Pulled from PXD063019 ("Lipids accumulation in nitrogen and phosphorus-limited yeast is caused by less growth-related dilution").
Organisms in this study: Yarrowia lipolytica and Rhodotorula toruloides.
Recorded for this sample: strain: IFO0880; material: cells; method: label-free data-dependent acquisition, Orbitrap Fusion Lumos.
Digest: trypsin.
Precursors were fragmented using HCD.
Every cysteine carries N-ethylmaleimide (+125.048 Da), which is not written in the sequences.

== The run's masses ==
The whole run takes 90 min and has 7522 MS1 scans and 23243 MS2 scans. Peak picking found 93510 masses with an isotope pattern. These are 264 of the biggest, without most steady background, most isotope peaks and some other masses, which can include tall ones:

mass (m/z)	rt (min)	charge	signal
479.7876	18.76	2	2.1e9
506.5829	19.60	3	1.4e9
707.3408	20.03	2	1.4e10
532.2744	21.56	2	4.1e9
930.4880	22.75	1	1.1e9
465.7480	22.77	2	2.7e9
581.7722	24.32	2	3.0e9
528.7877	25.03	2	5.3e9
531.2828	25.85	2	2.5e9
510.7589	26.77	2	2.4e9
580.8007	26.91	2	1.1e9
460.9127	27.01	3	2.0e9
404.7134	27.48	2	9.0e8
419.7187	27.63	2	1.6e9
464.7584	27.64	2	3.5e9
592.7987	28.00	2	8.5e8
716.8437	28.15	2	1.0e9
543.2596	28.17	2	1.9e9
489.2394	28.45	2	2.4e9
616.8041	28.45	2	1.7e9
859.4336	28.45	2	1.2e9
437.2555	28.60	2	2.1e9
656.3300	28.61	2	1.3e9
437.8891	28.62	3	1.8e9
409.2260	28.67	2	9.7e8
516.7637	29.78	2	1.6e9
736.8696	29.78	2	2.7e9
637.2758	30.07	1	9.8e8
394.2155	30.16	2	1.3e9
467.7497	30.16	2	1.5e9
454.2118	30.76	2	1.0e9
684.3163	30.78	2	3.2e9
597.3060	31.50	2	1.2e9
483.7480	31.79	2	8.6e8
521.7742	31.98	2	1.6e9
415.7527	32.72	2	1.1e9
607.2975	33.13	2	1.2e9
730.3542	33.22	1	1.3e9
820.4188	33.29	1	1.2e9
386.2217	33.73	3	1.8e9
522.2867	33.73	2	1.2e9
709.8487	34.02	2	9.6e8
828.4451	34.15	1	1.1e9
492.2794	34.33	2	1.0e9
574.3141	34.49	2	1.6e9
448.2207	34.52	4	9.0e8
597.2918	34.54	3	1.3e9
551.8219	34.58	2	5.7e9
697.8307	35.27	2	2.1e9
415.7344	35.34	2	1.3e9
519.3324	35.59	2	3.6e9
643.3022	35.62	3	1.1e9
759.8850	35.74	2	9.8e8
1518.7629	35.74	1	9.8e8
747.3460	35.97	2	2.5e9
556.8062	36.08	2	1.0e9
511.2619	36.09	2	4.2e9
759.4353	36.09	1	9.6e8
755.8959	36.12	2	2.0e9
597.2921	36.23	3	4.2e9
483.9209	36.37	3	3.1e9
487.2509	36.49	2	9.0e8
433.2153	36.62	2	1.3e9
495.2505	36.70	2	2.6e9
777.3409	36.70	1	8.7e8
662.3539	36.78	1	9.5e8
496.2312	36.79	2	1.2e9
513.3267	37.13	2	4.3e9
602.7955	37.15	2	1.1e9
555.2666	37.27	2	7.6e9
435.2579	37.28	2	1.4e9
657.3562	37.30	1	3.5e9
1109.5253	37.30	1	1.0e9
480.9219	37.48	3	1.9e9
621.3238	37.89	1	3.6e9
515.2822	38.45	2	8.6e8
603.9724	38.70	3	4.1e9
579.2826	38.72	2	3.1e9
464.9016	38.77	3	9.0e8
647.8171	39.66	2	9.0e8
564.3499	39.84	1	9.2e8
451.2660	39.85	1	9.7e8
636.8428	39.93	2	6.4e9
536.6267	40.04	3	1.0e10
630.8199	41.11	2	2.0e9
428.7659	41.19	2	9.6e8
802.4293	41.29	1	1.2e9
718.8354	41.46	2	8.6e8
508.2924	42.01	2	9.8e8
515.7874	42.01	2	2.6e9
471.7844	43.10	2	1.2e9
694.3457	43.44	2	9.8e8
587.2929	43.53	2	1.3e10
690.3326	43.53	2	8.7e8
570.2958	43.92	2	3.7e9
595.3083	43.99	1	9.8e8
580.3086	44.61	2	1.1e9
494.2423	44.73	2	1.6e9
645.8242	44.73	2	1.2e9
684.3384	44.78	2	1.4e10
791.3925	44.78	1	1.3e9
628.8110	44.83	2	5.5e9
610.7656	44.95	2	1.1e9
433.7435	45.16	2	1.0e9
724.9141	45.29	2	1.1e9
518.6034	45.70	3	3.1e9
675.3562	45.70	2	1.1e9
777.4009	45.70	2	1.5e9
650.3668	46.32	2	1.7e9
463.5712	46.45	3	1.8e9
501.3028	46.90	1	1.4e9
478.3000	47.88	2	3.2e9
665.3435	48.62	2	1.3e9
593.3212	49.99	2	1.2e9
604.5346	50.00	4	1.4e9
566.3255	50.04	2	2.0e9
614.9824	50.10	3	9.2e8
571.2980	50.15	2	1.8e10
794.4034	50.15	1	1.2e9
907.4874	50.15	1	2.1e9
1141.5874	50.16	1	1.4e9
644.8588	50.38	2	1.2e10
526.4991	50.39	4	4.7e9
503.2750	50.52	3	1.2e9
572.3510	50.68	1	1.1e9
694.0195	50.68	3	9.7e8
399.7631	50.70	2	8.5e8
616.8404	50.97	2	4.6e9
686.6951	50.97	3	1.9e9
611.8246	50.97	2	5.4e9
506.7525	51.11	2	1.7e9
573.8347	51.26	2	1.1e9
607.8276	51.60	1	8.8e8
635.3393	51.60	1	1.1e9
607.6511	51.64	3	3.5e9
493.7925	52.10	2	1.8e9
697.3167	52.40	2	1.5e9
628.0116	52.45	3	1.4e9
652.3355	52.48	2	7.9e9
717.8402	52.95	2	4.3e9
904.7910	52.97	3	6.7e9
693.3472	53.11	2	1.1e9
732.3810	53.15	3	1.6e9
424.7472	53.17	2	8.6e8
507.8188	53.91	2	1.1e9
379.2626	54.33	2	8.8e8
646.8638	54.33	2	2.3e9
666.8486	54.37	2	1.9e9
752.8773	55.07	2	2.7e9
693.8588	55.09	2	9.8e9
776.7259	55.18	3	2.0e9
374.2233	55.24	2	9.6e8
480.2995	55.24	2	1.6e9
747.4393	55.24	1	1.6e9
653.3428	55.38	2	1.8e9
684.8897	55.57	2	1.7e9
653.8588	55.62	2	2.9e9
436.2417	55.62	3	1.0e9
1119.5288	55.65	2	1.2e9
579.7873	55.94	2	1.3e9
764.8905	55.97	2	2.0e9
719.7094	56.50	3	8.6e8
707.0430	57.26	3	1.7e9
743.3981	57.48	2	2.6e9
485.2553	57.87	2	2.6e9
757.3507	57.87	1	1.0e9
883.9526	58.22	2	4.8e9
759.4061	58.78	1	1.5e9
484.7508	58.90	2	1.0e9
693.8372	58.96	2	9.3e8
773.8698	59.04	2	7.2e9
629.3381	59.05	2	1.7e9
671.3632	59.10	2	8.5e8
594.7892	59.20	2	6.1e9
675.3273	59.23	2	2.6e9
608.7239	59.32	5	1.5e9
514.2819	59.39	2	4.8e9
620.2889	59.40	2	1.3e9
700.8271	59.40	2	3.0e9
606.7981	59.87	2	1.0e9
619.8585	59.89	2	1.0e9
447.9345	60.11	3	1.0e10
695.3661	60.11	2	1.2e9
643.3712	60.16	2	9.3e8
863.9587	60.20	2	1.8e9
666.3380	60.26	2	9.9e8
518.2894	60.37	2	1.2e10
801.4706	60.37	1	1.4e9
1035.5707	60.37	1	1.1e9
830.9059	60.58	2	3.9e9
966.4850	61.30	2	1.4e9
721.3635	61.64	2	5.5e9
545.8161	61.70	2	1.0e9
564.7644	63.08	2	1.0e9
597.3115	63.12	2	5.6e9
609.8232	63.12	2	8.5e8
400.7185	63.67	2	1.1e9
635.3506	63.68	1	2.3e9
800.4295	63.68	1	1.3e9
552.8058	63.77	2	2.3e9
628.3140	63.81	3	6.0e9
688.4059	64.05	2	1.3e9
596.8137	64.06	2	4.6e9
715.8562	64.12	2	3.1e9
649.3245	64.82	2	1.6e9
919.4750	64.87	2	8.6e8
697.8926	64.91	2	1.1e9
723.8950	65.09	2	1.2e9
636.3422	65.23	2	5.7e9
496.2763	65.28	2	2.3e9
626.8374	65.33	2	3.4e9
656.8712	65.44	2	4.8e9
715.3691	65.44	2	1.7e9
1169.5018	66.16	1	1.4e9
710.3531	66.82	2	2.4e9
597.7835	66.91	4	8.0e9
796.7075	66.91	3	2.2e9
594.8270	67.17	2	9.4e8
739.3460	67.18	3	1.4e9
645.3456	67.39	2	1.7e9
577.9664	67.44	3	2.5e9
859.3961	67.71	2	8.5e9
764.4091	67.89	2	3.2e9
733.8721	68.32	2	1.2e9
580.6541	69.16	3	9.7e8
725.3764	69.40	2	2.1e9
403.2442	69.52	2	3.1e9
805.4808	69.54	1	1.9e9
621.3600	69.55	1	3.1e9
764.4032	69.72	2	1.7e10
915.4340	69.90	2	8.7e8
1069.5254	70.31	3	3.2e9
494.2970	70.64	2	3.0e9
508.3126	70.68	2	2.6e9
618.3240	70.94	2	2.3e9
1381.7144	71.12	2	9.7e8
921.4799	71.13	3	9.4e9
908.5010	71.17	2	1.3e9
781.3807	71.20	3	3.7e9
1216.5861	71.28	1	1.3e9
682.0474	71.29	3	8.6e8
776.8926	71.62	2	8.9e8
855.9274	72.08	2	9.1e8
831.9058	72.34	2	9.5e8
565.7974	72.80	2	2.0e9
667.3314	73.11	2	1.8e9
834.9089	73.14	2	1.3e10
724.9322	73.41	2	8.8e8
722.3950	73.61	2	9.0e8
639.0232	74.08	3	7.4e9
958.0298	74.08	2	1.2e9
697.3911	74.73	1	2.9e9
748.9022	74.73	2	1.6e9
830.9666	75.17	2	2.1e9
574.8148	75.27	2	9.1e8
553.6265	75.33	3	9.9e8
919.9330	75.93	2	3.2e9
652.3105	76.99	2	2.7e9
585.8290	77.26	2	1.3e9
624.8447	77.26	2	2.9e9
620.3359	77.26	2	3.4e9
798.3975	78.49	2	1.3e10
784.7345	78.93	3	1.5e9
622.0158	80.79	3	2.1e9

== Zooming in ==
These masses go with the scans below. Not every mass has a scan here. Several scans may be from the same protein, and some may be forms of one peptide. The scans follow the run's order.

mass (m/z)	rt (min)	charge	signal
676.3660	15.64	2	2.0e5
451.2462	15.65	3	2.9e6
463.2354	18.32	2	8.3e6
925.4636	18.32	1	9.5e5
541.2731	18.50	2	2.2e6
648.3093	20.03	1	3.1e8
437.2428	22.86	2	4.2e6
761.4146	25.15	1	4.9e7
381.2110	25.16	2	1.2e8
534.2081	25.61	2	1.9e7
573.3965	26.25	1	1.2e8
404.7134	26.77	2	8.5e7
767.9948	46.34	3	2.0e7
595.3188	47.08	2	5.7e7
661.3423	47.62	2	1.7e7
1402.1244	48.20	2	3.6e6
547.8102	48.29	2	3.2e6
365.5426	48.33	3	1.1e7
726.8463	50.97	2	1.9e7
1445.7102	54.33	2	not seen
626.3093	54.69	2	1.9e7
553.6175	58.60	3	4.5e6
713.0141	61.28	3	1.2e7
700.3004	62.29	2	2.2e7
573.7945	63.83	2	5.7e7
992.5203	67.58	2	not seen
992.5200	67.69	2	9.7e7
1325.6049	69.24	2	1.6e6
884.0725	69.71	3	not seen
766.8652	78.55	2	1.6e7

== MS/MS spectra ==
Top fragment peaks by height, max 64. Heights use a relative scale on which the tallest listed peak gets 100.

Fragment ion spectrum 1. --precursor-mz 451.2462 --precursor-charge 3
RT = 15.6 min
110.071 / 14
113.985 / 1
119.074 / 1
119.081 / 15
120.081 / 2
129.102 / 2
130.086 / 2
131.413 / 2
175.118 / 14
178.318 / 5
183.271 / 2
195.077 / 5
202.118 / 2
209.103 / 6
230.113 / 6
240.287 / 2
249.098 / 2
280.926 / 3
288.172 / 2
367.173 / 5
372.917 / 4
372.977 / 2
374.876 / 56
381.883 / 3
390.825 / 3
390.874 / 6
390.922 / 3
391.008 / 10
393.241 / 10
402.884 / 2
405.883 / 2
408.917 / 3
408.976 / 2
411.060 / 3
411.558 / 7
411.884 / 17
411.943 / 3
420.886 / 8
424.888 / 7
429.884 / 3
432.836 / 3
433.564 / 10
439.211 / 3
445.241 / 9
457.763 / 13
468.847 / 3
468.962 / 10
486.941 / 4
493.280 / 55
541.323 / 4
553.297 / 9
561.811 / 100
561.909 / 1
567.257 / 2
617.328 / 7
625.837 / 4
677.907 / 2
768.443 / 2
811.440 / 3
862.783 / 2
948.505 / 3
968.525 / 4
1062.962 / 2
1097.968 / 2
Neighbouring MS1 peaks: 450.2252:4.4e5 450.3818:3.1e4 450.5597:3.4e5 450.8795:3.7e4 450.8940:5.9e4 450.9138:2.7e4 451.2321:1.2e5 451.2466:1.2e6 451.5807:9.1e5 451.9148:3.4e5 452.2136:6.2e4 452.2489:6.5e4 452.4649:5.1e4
Top candidate: TQHAEVQNLRR [fairly high]
From: BY PROTMAP: gi|472587370|gb|EMS24869.1| actin-interacting protein 3 [Rhodosporidium toruloides NP11] gi|647401299|emb|CDR47439.1| RHTO0S14e03708g1_1 [Rhodosporidium toruloides] (FGENESH: predicted gene_2.652, A0A0K3CAE6)
Fragment ions:
110.07,immonium H
175.12,y1
202.12,a2
209.10,internal-HA
230.11,b2
367.17,b3
374.88,y9^3+
393.24,y6^2+
445.24,p-H2O^3+
457.76,y7^2+
493.28,y8^2+
541.32,y4-NH3
553.30,y9-NH3^2+
561.81,y9^2+
567.26,b5
617.33,y10-NH3^2+
625.84,y10^2+
768.44,y6-NH3
968.53,y8-NH3

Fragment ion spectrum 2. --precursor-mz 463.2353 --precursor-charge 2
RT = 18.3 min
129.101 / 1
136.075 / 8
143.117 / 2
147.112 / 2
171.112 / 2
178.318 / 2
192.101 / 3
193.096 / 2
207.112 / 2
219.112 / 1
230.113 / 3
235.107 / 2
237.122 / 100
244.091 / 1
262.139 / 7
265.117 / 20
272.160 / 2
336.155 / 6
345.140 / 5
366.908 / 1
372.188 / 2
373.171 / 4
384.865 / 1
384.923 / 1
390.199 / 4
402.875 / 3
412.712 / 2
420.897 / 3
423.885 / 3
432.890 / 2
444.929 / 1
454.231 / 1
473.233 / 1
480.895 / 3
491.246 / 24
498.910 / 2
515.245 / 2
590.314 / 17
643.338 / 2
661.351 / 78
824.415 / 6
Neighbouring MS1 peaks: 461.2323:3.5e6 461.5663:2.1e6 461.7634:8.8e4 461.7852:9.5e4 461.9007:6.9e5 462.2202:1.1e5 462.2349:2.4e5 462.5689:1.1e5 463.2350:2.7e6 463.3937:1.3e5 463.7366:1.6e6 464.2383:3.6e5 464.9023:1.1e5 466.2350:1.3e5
Top candidate: TYAVTQDK [high]
From: Cytoplasmic protein (AAT19DRAFT_16726, A0A2T0A457)
Fragment ions:
129.10,y1-H2O
136.08,immonium Y
143.12,internal-AV-CO
147.11,y1
171.11,internal-AV
207.11,internal-YA-CO
230.11,internal-TQ
235.11,internal-YA
237.12,a2
244.09,internal-QD
262.14,y2
265.12,b2
272.16,internal-AVT
336.16,b3
345.14,internal-TQD
372.19,y3-H2O
373.17,y3-NH3
390.20,y3
412.71,y7^2+
454.23,p-H2O^2+
473.23,y4-H2O
491.25,y4
590.31,y5
643.34,y6-H2O
661.35,y6
824.42,y7

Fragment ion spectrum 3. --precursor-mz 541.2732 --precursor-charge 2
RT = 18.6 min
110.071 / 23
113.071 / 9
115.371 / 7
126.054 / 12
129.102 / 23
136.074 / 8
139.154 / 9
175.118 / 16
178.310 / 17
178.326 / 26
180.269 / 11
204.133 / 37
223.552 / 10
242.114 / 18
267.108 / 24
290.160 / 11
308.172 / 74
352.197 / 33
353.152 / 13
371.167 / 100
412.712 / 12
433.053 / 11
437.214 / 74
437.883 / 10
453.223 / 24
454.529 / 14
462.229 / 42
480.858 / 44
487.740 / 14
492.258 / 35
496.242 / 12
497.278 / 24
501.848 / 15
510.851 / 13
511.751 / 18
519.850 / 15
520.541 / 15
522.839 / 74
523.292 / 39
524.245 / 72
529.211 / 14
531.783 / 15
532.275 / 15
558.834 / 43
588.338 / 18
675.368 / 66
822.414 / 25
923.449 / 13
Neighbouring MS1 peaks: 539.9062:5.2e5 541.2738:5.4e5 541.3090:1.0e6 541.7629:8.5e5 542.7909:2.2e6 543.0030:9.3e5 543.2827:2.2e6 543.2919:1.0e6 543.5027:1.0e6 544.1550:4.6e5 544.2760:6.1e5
Top candidate: unidentified

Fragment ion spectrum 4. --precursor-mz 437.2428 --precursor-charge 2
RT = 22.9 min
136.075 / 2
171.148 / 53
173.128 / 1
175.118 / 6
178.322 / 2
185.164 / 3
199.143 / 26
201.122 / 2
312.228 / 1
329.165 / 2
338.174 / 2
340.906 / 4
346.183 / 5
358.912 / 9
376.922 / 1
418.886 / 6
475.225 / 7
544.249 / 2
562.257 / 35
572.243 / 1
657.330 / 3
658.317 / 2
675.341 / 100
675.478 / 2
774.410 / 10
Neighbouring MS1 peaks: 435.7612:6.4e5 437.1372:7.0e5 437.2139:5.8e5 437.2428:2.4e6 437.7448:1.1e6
Top candidate: VVLSENGR [high]
From: ATP synthase subunit 5, mitochondrial (RHTO0S_06e10308g, A0A061AY40)
Fragment ions:
171.15,a2
173.13,internal-LS-CO
175.12,y1
199.14,b2
201.12,internal-LS
312.23,b3
329.17,y6-H2O^2+
338.17,y6^2+
346.18,y3
475.23,y4
544.25,y5-H2O
562.26,y5
657.33,y6-H2O
658.32,y6-NH3
675.34,y6
774.41,y7

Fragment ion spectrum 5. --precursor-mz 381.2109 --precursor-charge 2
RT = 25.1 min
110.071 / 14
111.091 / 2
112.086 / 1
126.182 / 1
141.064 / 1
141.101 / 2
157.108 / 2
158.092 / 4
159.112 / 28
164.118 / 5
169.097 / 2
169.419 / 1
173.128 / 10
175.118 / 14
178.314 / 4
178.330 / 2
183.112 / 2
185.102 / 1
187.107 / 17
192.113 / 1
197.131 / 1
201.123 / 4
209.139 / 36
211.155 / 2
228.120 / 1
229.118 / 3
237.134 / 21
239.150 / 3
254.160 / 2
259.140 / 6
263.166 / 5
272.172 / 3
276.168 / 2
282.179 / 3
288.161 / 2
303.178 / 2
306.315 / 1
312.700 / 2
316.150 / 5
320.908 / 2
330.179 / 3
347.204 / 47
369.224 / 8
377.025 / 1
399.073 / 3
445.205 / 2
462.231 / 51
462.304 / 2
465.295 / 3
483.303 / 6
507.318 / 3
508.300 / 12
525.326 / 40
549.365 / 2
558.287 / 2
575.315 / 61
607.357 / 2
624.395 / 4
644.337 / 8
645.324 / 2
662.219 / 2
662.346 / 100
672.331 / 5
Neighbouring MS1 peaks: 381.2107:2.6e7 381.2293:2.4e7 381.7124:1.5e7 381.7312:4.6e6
Top candidate: VSLDATR [high]
From: Cytoplasmic protein (AAT19DRAFT_16726, A0A2T0A457)
Fragment ions:
112.09,immonium R-NH3
157.11,y1-H2O
158.09,y1-NH3
159.11,a2
169.10,b2-H2O
173.13,internal-SL-CO
175.12,y1
183.11,internal-SL-H2O
187.11,b2
201.12,internal-SL
229.12,internal-LD
259.14,y2-NH3
276.17,y2
282.18,b3-H2O
288.16,y5^2+
316.15,internal-SLD
330.18,y3-NH3
347.20,y3
445.21,y4-NH3
462.23,y4
558.29,y5-NH3
575.32,y5
644.34,y6-H2O
645.32,y6-NH3
662.35,y6

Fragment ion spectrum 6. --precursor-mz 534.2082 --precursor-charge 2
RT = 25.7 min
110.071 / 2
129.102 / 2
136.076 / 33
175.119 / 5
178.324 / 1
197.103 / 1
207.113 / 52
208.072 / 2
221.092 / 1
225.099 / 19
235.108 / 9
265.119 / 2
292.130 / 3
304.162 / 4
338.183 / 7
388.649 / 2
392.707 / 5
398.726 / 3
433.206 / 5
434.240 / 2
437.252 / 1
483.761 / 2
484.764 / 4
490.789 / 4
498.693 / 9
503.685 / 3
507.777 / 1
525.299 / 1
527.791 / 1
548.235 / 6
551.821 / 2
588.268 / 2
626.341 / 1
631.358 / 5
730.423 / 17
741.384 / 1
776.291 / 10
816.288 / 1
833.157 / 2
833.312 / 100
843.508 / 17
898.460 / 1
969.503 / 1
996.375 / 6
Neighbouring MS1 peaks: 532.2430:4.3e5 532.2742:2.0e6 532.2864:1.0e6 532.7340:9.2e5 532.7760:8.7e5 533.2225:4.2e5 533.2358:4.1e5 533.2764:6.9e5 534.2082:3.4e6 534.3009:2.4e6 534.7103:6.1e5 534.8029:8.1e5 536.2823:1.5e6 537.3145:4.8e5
Top candidate: AYGCDEER [high]
From: fructose-2,6-bisphosphate 2-phosphatase (AAT19DRAFT_15195, A0A2T0A6I4)
Fragment ions:
136.08,immonium Y
175.12,y1
207.11,a2
221.09,internal-YG
235.11,b2
292.13,b3
304.16,y2
388.65,y5^2+
433.21,y3
498.69,y7^2+
548.24,y4
776.29,y5
816.29,y6-NH3
833.31,y6
996.38,y7
Another precursor seems to contribute: SHIVNSLAAR/2 at m/z 534.30, with b2 225.10, b3 338.18, b4 437.25, y6 631.36, y7 730.42, y8 843.51

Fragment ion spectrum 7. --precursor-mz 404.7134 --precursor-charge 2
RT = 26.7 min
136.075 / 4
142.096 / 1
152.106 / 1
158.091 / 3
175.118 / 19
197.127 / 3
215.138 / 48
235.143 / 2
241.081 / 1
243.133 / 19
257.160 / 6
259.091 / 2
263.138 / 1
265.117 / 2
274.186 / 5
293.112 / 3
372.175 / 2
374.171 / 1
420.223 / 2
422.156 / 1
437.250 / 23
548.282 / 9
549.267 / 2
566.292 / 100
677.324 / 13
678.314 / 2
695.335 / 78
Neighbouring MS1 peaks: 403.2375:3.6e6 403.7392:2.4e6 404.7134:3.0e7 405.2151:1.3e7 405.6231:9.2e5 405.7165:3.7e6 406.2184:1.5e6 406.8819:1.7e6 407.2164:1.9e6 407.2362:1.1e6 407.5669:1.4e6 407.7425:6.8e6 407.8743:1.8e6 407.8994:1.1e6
Top candidate: none found

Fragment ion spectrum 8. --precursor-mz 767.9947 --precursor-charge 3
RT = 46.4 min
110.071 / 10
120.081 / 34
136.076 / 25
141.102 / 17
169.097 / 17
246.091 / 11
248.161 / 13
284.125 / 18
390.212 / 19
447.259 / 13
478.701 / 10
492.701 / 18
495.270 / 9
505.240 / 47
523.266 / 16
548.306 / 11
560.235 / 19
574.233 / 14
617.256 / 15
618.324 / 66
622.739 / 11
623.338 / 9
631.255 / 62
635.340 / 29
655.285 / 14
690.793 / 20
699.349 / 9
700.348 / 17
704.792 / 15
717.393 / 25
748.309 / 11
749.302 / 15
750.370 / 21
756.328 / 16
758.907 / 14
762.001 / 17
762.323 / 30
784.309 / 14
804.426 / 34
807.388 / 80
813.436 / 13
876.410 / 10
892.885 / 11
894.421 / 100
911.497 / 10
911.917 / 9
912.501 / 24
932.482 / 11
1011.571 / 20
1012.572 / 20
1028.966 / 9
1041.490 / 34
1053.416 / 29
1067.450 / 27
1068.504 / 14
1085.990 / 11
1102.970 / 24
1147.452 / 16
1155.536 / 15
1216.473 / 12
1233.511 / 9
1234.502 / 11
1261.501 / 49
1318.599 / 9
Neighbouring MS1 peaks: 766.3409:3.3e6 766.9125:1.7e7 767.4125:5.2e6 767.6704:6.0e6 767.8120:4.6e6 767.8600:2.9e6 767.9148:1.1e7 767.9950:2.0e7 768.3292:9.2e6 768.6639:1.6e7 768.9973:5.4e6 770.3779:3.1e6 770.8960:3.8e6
Top candidate: PADAYHTCYNFSGDSTAQTK [high]
From: Protein farnesyltransferase subunit beta (AAT19DRAFT_14488, A0A2T0A7Z9)
Fragment ions:
110.07,immonium H
120.08,immonium F
136.08,immonium Y
141.10,a2
169.10,b2
248.16,y2
284.13,b3
447.26,y4
492.70,b8^2+
548.31,y5
574.23,b9^2+
622.74,b10-NH3^2+
631.26,b10^2+
635.34,y6
655.29,b6
704.79,b11^2+
748.31,b12^2+
750.37,y7
756.33,b7
762.00,p-H2O^3+
762.32,p-NH3^3+
807.39,y8
876.41,y9-H2O
892.89,y15^2+
894.42,y9
1041.49,y10
1067.45,y18^2+
1102.97,y19^2+
1147.45,b9
1155.54,y11
1233.51,a10
1261.50,b10
1318.60,y12

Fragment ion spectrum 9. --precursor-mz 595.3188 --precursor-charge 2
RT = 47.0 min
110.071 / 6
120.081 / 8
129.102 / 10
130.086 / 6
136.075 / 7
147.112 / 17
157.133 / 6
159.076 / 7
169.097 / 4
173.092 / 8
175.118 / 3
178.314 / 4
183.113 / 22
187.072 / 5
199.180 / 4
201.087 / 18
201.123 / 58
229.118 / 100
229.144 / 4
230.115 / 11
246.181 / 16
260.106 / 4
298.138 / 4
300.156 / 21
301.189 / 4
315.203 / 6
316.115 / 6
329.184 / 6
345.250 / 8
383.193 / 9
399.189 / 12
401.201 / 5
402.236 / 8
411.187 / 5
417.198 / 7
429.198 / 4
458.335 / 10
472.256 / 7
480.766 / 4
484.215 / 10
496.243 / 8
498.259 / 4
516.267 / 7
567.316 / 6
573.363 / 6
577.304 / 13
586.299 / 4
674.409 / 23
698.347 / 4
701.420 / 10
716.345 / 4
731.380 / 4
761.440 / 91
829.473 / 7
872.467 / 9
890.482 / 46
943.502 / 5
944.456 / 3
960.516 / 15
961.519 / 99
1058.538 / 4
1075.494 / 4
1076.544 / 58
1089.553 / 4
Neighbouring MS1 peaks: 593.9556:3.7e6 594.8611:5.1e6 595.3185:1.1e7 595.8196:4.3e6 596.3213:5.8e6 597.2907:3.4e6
Top candidate: LDAESTDLVVK [high]
From: BY PROTMAP: gi|472587370|gb|EMS24869.1| actin-interacting protein 3 [Rhodosporidium toruloides NP11] gi|647401299|emb|CDR47439.1| RHTO0S14e03708g1_1 [Rhodosporidium toruloides] (FGENESH: predicted gene_2.652, A0A0K3CAE6)
Fragment ions:
129.10,y1-H2O
130.09,y1-NH3
147.11,y1
159.08,internal-DA-CO
173.09,internal-AE-CO
187.07,internal-DA
201.09,internal-AE
201.12,a2
229.12,b2
246.18,y2
300.16,b3
316.12,internal-DAE
345.25,y3
401.20,a4
411.19,b4-H2O
417.20,internal-STDL
429.20,b4
458.34,y4
472.26,y9-H2O^2+
573.36,y5
674.41,y6
761.44,y7
872.47,y8-H2O
890.48,y8
943.50,y9-H2O
944.46,b9
961.52,y9
1058.54,y10-H2O
1076.54,y10

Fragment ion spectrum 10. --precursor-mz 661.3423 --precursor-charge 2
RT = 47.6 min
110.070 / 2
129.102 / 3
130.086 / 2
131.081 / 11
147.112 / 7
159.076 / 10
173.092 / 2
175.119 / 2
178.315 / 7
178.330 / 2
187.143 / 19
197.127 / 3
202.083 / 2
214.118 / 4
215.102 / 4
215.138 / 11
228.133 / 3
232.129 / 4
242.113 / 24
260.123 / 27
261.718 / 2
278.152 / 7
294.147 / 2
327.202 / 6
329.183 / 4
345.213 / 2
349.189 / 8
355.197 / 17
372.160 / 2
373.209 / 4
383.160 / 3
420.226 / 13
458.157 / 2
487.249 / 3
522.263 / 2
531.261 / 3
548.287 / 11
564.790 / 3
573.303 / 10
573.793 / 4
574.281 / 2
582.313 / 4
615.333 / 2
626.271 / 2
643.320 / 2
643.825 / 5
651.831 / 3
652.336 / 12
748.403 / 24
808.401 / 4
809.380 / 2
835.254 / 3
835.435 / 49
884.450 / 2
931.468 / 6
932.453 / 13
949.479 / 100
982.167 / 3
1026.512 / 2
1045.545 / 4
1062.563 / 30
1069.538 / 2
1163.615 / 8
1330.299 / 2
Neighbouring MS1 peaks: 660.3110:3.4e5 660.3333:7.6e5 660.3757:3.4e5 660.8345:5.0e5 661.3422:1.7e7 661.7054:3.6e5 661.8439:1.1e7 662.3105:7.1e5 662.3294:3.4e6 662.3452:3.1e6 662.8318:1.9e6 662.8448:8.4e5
Top candidate: SATLNSSIQAAMK [high]
From: Cytoplasmic protein (AAT19DRAFT_16726, A0A2T0A457)
Fragment ions:
129.10,y1-H2O
130.09,y1-NH3
131.08,a2
147.11,y1
159.08,b2
173.09,internal-AT
187.14,internal-TL-CO
197.13,internal-TL-H2O
202.08,internal-NS
215.14,internal-TL
228.13,internal-LN
232.13,a3
242.11,b3-H2O
260.12,b3
278.15,y2
329.18,internal-TLN
345.21,a4
349.19,y3
355.20,b4-H2O
373.21,b4
420.23,y4
487.25,b5
531.26,y5-NH3
548.29,y5
573.30,y11-H2O^2+
573.79,y11-NH3^2+
574.28,b6
582.31,y11^2+
652.34,p-H2O^2+
748.40,y7
835.44,y8
884.45,b9-H2O
931.47,y9-H2O
932.45,y9-NH3
949.48,y9
1026.51,b11-H2O
1045.55,y10-NH3
1062.56,y10
1163.62,y11

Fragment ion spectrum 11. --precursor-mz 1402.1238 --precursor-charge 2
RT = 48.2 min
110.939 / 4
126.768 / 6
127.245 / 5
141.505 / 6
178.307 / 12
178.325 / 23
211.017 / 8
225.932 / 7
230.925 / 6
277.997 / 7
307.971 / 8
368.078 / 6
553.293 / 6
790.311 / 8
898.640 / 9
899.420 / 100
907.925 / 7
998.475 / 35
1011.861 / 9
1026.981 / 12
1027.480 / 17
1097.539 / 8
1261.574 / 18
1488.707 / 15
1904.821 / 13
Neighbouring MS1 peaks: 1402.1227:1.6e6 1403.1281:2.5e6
Top candidate: GASEDQYGPPPSEGGIAYQPPSDAQER [low]
From: Golgi apparatus membrane protein TVP38 (FGENESH: predicted gene_3.446, A0A0K3C8S1), if the peptide is right
Fragment ions:
899.42,y8
998.48,y19^2+
1026.98,y20^2+
1027.48,y9
1261.57,y11
1488.71,y14
1904.82,b19

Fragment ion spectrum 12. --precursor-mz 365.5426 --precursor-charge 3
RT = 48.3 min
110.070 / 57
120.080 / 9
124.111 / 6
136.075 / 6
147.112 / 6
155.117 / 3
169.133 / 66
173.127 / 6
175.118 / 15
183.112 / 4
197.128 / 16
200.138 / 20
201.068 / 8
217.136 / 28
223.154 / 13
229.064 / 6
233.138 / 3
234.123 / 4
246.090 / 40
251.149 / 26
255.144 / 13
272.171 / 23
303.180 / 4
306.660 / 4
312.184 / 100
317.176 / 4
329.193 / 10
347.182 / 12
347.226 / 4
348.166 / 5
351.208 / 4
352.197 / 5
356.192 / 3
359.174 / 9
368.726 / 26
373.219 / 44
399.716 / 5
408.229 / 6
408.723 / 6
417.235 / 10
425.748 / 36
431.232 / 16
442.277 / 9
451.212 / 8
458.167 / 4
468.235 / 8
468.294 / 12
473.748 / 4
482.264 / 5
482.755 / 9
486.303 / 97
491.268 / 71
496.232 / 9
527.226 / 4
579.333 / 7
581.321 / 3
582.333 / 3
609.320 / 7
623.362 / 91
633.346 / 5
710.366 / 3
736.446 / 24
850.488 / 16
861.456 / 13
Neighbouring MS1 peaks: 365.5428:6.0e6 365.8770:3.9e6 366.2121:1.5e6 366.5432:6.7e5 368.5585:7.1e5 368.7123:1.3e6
Top candidate: LMNLHLTPR [high]
From: fructose-2,6-bisphosphate 2-phosphatase (AAT19DRAFT_15195, A0A2T0A6I4)
Fragment ions:
110.07,immonium H
175.12,y1
217.14,a2
223.15,internal-LH-CO
246.09,internal-MN
251.15,internal-LH
255.14,y2-NH3
272.17,y2
303.18,y5-H2O^2+
312.18,y5^2+
352.20,internal-HLT
356.19,y3-NH3
359.17,b3
368.73,y6^2+
373.22,y3
417.24,y7-NH3^2+
425.75,y7^2+
468.29,y4-H2O
482.26,y8-H2O^2+
482.76,y8-NH3^2+
486.30,y4
491.27,y8^2+
496.23,internal-MNLH
581.32,a5
609.32,b5
623.36,y5
736.45,y6
850.49,y7

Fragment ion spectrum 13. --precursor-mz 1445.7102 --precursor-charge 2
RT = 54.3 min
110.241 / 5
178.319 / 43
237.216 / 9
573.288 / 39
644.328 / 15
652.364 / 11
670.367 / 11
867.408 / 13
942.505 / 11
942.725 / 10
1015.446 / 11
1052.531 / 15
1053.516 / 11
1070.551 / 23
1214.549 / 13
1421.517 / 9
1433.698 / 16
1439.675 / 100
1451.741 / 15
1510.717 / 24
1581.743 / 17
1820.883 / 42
Top candidate: ELLTNVGSGAGAPAAAAPGAGAAAGGDAAPAEEK [fairly high]
From: 60S acidic ribosomal protein p1 (Rt10032_c08g3468, A0A511KGF2)
Fragment ions:
573.29,y5
644.33,y6
652.36,b6-H2O
670.37,b6
942.51,b10
1052.53,b12-H2O
1053.52,b12-NH3
1070.55,b12
1214.55,y14
1439.68,y17
1451.74,b17
1510.72,y18
1581.74,y19
1820.88,y22

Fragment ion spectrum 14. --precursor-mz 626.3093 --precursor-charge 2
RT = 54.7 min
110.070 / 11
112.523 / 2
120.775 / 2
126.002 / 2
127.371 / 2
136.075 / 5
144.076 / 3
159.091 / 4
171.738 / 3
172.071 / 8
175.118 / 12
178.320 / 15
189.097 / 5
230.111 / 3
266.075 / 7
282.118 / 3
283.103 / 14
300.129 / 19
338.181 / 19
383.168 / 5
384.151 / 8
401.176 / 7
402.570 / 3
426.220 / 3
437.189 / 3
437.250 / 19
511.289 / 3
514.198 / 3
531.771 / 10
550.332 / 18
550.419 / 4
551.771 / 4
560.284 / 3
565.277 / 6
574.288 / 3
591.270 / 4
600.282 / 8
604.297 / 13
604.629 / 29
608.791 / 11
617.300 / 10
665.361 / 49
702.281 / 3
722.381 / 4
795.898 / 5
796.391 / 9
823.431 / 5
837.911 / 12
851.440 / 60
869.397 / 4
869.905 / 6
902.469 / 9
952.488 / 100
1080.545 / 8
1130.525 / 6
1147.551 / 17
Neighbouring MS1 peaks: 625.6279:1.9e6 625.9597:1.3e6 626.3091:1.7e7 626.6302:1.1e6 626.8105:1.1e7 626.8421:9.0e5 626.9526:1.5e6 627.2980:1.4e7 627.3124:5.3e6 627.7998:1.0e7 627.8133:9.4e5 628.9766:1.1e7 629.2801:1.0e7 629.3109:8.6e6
Top candidate: NGQTWDIVYR [high]
From: PrpF protein (FGENESH: predicted gene_16.120, A0A0K3CQF9)
Fragment ions:
136.08,immonium Y
144.08,a2
159.09,immonium W
172.07,b2
175.12,y1
230.11,internal-QT
282.12,b3-H2O
283.10,b3-NH3
300.13,b3
338.18,y2
383.17,b4-H2O
384.15,b4-NH3
401.18,b4
426.22,y6^2+
437.25,y3
531.77,y8-H2O^2+
550.33,y4
560.28,y9-H2O^2+
617.30,p-H2O^2+
665.36,y5
702.28,b6
851.44,y6
952.49,y7
1080.55,y8

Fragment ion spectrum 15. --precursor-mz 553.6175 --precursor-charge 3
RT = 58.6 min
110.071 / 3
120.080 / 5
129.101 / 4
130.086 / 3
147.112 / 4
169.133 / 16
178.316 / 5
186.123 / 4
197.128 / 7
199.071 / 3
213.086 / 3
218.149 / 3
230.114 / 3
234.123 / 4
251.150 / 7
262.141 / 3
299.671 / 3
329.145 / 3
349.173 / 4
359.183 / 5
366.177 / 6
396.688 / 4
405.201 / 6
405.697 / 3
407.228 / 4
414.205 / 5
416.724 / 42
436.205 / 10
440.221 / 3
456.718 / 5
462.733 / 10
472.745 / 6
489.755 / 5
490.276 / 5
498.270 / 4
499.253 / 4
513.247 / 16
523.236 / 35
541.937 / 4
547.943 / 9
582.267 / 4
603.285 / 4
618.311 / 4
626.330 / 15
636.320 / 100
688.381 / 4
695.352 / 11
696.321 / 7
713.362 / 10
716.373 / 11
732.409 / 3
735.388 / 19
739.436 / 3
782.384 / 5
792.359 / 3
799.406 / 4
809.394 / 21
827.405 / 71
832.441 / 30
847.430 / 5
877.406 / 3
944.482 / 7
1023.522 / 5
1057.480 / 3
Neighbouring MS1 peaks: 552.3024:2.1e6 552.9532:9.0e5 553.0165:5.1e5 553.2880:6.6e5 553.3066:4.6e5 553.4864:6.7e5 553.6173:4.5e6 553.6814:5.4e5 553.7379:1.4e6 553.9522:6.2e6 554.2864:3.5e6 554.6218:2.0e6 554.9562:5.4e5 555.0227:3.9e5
Top candidate: IHDFLSNPVLSSSDK [high]
From: ATP synthase subunit 5, mitochondrial (RHTO0S_06e10308g, A0A061AY40)
Fragment ions:
110.07,immonium H
120.08,immonium F
129.10,y1-H2O
130.09,y1-NH3
147.11,y1
169.13,internal-PV-CO
197.13,internal-PV
251.15,b2
262.14,y2
349.17,y3
366.18,b3
405.20,b7-H2O^2+
405.70,b7-NH3^2+
414.21,b7^2+
416.72,y8^2+
436.21,y4
462.73,b8^2+
513.25,b4
523.24,y5
547.94,p-NH3^3+
618.31,y6-H2O
626.33,b5
636.32,y6
695.35,b6-H2O
713.36,b6
735.39,y7
799.41,a7
809.39,b7-H2O
827.41,b7
832.44,y8
1023.52,b9

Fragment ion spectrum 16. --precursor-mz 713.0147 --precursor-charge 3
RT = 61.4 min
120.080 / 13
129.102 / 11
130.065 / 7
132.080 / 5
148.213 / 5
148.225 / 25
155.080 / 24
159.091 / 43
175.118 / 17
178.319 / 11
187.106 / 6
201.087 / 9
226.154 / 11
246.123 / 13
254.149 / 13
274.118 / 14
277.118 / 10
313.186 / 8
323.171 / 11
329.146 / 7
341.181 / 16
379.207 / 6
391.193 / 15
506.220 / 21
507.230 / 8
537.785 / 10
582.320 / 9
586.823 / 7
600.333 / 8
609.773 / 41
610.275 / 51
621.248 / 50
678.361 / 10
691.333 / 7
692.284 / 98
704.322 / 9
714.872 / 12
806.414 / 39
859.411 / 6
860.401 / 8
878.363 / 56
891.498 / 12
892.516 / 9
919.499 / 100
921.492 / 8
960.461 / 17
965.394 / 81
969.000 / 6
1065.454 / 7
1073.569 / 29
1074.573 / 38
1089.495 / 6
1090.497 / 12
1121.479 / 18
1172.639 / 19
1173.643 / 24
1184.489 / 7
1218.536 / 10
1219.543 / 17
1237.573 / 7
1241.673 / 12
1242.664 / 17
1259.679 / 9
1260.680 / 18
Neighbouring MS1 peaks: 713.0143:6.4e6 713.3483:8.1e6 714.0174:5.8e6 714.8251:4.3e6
Top candidate: AEQVIHGALPGVSWADDSER [high]
From: PrpF protein (FGENESH: predicted gene_16.120, A0A0K3CQF9)
Fragment ions:
155.08,internal-PG
159.09,immonium W
175.12,y1
187.11,internal-VS
201.09,b2
246.12,internal-SW-CO
254.15,internal-PGV
274.12,internal-SW
329.15,b3
341.18,internal-PGVS
379.21,internal-IHGA
391.19,y3
506.22,y4
586.82,b12^2+
609.77,y11^2+
610.28,y11^2+ isotope
621.25,y5
678.36,b6
692.28,y6
714.87,b14-NH3^2+
806.41,b8
878.36,y7
891.50,a9
919.50,b9
960.46,y18-NH3^2+
965.39,y8
1073.57,b11
1074.57,b11 isotope
1121.48,y10
1172.64,b12
1173.64,b12 isotope
1218.54,y11
1241.67,b13-H2O
1259.68,b13

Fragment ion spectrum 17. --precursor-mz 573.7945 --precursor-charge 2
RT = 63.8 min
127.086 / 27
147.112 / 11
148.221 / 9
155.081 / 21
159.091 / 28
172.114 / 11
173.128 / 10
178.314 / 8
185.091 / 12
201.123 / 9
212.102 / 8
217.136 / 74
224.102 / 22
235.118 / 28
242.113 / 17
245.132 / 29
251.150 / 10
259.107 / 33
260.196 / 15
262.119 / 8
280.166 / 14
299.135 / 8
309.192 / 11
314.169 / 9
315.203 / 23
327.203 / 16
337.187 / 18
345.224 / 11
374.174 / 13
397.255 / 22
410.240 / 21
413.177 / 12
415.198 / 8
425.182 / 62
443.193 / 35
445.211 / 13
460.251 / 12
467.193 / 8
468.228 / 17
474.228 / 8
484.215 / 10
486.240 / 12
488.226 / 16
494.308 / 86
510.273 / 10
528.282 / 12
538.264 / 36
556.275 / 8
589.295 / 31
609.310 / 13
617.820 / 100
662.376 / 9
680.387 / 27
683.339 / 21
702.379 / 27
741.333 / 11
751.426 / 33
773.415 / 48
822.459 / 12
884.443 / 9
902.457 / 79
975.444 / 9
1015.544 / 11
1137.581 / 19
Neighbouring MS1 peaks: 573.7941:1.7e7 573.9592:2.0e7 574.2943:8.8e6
Top candidate: MLEAIEDLGR [high]
From: 1-acyl-sn-glycerol-3-phosphate acyltransferase (Rt10032_c02g1222, A0A511KB54)
Fragment ions:
217.14,a2
245.13,b2
314.17,internal-LEA
345.22,y3
374.17,b3
445.21,b4
460.25,y4
589.30,y5
702.38,y6
773.42,y7
884.44,y8-H2O
902.46,y8
1015.54,y9

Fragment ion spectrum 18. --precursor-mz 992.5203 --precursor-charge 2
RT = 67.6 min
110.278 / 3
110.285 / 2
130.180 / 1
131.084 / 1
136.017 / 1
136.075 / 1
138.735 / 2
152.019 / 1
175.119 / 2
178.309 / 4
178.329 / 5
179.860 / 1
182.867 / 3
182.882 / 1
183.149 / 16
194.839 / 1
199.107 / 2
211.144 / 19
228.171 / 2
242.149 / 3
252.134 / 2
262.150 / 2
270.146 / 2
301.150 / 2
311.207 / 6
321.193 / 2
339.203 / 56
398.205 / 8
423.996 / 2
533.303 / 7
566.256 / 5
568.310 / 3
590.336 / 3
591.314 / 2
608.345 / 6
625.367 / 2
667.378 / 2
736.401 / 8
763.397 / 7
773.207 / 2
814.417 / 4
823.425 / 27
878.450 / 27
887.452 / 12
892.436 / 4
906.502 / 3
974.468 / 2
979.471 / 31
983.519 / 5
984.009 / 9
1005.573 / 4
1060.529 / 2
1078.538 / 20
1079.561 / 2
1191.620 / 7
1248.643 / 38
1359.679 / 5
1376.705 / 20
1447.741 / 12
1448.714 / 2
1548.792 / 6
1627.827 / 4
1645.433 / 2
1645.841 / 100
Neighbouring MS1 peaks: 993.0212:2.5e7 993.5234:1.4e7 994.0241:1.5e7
Top candidate: PLQPTAQGLVSETEGTLSR [high]
From: Threonine dehydratase (FGENESH: predicted gene_2.4, A0A0K3C5L0)
Fragment ions:
175.12,y1
183.15,a2
199.11,internal-PT
211.14,b2
242.15,internal-LQ
252.13,internal-PTA-H2O
262.15,y2
270.15,internal-PTA
301.15,internal-TAQ
311.21,a3
321.19,b3-H2O
339.20,b3
398.21,internal-QPTA
533.30,y5
568.31,internal-PTAQGL
590.34,b6-H2O
591.31,b6-NH3
608.35,b6
736.40,b7
763.40,y7
814.42,y16-H2O^2+
823.43,y16^2+
878.45,y17-H2O^2+
887.45,y17^2+
892.44,y8
906.50,b9
979.47,y9
983.52,p-H2O^2+
984.01,p-NH3^2+
1005.57,b10
1060.53,y10-H2O
1078.54,y10
1191.62,y11
1248.64,y12
1359.68,y13-NH3
1376.71,y13
1447.74,y14
1548.79,y15
1627.83,y16-H2O
1645.84,y16

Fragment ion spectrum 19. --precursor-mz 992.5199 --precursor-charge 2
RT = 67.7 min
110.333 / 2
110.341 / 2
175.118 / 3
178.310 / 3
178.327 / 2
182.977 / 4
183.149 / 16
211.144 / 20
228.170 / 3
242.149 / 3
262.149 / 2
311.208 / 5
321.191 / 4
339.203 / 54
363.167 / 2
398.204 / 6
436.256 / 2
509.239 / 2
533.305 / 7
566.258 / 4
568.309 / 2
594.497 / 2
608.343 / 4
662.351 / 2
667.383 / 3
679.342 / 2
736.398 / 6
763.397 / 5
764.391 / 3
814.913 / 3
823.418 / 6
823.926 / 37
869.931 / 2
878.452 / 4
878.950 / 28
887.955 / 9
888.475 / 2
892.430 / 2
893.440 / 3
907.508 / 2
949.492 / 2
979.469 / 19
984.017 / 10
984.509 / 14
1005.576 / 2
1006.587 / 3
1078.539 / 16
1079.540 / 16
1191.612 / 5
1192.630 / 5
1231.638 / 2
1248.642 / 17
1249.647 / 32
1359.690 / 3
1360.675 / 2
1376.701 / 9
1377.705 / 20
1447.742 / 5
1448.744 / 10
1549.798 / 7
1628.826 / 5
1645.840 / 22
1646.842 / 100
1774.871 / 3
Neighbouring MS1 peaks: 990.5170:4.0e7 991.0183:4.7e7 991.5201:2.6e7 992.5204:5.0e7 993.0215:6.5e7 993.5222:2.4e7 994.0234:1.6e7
The same precursor as scan 18 and at about the same time. The peaks in common include scan 18's y9, y10, y11, y12, y13, y14, y16 and y16^2+.
Top candidate: PLQPTAQGLVSETEGTLSR [high]
From: Threonine dehydratase (FGENESH: predicted gene_2.4, A0A0K3C5L0)
Fragment ions:
175.12,y1
183.15,a2
211.14,b2
242.15,internal-LQ
262.15,y2
311.21,a3
321.19,b3-H2O
339.20,b3
398.20,internal-QPTA
436.26,b4
533.31,y5
568.31,internal-PTAQGL
608.34,b6
662.35,y6
736.40,b7
763.40,y7
814.91,y16-NH3^2+
823.42,y16^2+
878.45,y17-H2O^2+
878.95,y17-NH3^2+
892.43,y8
979.47,y9
984.02,p-NH3^2+
1005.58,b10
1078.54,y10
1079.54,y10 isotope
1191.61,y11
1248.64,y12
1359.69,y13-NH3
1376.70,y13
1447.74,y14
1628.83,y16-NH3
1645.84,y16

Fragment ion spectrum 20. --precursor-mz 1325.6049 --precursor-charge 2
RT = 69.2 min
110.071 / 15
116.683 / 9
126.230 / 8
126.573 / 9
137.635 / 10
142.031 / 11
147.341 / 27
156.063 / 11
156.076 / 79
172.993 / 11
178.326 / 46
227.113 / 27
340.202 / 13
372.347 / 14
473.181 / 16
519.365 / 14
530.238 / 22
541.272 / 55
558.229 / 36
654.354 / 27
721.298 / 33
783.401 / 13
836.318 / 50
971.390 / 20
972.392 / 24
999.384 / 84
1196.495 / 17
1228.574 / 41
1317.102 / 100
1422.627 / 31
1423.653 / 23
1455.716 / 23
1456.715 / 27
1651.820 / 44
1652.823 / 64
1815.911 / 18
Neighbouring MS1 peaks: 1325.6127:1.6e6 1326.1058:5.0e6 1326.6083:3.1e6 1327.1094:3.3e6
Top candidate: AYEGHYDYPVNLGESATEIGGSLAH [high]
From: Cytoplasmic protein (AAT19DRAFT_16726, A0A2T0A457)
Fragment ions:
110.07,immonium H
156.08,y1
227.11,y2
340.20,y3
530.24,a5
541.27,y6
558.23,b5
654.35,y7
721.30,b6
783.40,y8
836.32,b7
971.39,a8
972.39,a8 isotope
999.38,b8
1228.57,y13
1317.10,p-NH3^2+
1422.63,b12
1455.72,y15
1456.72,y15 isotope
1651.82,y17
1652.82,y17 isotope

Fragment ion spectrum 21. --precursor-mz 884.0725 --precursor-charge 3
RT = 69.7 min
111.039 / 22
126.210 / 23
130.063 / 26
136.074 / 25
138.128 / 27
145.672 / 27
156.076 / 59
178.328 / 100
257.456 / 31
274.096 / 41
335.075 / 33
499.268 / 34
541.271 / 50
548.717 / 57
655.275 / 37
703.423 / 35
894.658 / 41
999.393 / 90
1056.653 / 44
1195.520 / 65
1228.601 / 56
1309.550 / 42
The same neutral mass as scan 20, in a different charge state and at about the same time. Recurring here: that scan's b8, y1, y6 and y13.
Top candidate: AYEGHYDYPVNLGESATEIGGSLAH [fairly high]
From: Cytoplasmic protein (AAT19DRAFT_16726, A0A2T0A457)
Fragment ions:
136.07,immonium Y
156.08,y1
541.27,y6
548.72,b9^2+
655.28,b11^2+
999.39,b8
1195.52,b10
1228.60,y13
1309.55,b11

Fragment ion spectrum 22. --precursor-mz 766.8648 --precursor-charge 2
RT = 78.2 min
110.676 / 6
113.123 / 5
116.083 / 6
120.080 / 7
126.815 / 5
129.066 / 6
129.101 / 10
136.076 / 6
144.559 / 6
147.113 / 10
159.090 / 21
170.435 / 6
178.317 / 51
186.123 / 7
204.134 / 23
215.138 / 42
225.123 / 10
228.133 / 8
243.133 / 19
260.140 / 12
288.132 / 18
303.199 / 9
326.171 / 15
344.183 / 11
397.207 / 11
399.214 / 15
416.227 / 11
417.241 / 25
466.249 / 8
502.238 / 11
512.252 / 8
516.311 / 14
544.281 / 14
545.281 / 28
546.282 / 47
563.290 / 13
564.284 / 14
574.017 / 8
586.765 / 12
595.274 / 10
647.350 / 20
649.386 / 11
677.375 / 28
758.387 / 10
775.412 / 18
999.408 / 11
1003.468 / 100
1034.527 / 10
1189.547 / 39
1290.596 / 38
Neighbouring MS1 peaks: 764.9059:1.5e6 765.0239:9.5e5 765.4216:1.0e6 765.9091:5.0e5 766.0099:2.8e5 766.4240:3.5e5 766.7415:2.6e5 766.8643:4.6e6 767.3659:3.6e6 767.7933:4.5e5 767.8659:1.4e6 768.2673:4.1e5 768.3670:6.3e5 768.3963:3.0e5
Top candidate: ELTWCQMVNVGK [high]
From: fructose-2,6-bisphosphate 2-phosphatase (AAT19DRAFT_15195, A0A2T0A6I4)
Fragment ions:
129.10,y1-H2O
147.11,y1
159.09,immonium W
186.12,y2-H2O
204.13,y2
215.14,a2
225.12,b2-H2O
243.13,b2
260.14,internal-TW-CO
288.13,internal-TW
303.20,y3
326.17,b3-H2O
344.18,b3
417.24,y4
502.24,y8^2+
512.25,b4-H2O
516.31,y5
586.77,y9-NH3^2+
595.27,y9^2+
647.35,y6
758.39,y7-NH3
775.41,y7
999.41,b7-H2O
1003.47,y8
1189.55,y9
1290.60,y10

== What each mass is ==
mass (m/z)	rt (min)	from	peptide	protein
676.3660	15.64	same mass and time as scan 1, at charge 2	TQHAEVQNLRR	BY PROTMAP: gi|472587370|gb|EMS24869.1| actin-interacting protein 3 [Rhodosporidium toruloides NP11] gi|647401299|emb|CDR47439.1| RHTO0S14e03708g1_1 [Rhodosporidium toruloides] (A0A0K3CAE6)
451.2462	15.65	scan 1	TQHAEVQNLRR	BY PROTMAP: gi|472587370|gb|EMS24869.1| actin-interacting protein 3 [Rhodosporidium toruloides NP11] gi|647401299|emb|CDR47439.1| RHTO0S14e03708g1_1 [Rhodosporidium toruloides] (A0A0K3CAE6)
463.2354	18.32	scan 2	TYAVTQDK	Cytoplasmic protein (A0A2T0A457)
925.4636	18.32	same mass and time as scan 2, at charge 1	TYAVTQDK	Cytoplasmic protein (A0A2T0A457)
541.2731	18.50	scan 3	unknown	-
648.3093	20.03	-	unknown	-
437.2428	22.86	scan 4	VVLSENGR	ATP synthase subunit 5, mitochondrial (A0A061AY40)
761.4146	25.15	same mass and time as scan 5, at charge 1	VSLDATR	Cytoplasmic protein (A0A2T0A457)
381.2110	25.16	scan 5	VSLDATR	Cytoplasmic protein (A0A2T0A457)
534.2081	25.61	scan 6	AYGCDEER	fructose-2,6-bisphosphate 2-phosphatase (A0A2T0A6I4)
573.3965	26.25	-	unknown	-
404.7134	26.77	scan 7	unknown	-
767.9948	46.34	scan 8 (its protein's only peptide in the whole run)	PADAYHTCYNFSGDSTAQTK	Protein farnesyltransferase subunit beta (A0A2T0A7Z9) (rests on one peptide)
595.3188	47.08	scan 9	LDAESTDLVVK	BY PROTMAP: gi|472587370|gb|EMS24869.1| actin-interacting protein 3 [Rhodosporidium toruloides NP11] gi|647401299|emb|CDR47439.1| RHTO0S14e03708g1_1 [Rhodosporidium toruloides] (A0A0K3CAE6)
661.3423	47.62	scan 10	SATLNSSIQAAMK	Cytoplasmic protein (A0A2T0A457)
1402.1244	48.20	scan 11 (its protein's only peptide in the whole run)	GASEDQYGPPPSEGGIAYQPPSDAQER (uncertain)	Golgi apparatus membrane protein TVP38 (A0A0K3C8S1), if the peptide is right (rests on one peptide)
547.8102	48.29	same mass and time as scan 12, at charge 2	LMNLHLTPR	fructose-2,6-bisphosphate 2-phosphatase (A0A2T0A6I4)
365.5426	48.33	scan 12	LMNLHLTPR	fructose-2,6-bisphosphate 2-phosphatase (A0A2T0A6I4)
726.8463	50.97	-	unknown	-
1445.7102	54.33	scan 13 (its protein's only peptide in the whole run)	ELLTNVGSGAGAPAAAAPGAGAAAGGDAAPAEEK	60S acidic ribosomal protein p1 (A0A511KGF2) (rests on one peptide)
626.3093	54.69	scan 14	NGQTWDIVYR	PrpF protein (A0A0K3CQF9)
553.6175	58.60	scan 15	IHDFLSNPVLSSSDK	ATP synthase subunit 5, mitochondrial (A0A061AY40)
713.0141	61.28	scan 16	AEQVIHGALPGVSWADDSER	PrpF protein (A0A0K3CQF9)
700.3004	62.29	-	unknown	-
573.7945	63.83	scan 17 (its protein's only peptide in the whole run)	MLEAIEDLGR	1-acyl-sn-glycerol-3-phosphate acyltransferase (A0A511KB54) (rests on one peptide)
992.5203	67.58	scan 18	PLQPTAQGLVSETEGTLSR	Threonine dehydratase (A0A0K3C5L0)
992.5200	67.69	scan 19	PLQPTAQGLVSETEGTLSR	Threonine dehydratase (A0A0K3C5L0)
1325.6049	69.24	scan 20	AYEGHYDYPVNLGESATEIGGSLAH	Cytoplasmic protein (A0A2T0A457)
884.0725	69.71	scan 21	AYEGHYDYPVNLGESATEIGGSLAH	Cytoplasmic protein (A0A2T0A457)
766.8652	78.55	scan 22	ELTWCQMVNVGK	fructose-2,6-bisphosphate 2-phosphatase (A0A2T0A6I4)

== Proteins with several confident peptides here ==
- Scans 1 and 9: 2 peptides of BY PROTMAP: gi|472587370|gb|EMS24869.1| actin-interacting protein 3 [Rhodosporidium toruloides NP11] gi|647401299|emb|CDR47439.1| RHTO0S14e03708g1_1 [Rhodosporidium toruloides] (FGENESH: predicted gene_2.652, A0A0K3CAE6). These scans cover residues 783-793 and 845-855 of its 1061 residues.
- Scans 2, 5, 10, 20 and 21: 4 peptides of Cytoplasmic protein (AAT19DRAFT_16726, A0A2T0A457). These scans cover residues 111-135, 177-184, 205-217 and 227-233 of its 1057 residues.
- Scans 4 and 15: 2 peptides of ATP synthase subunit 5, mitochondrial (RHTO0S_06e10308g, A0A061AY40). These scans cover residues 68-82 and 107-114 of its 212 residues.
- Scans 6, 12 and 22: 3 peptides of fructose-2,6-bisphosphate 2-phosphatase (AAT19DRAFT_15195, A0A2T0A6I4). These scans cover residues 396-407, 426-434 and 612-619 of its 670 residues.
- Scans 14 and 16: 2 peptides of PrpF protein (FGENESH: predicted gene_16.120, A0A0K3CQF9). These scans cover residues 76-105 of its 445 residues.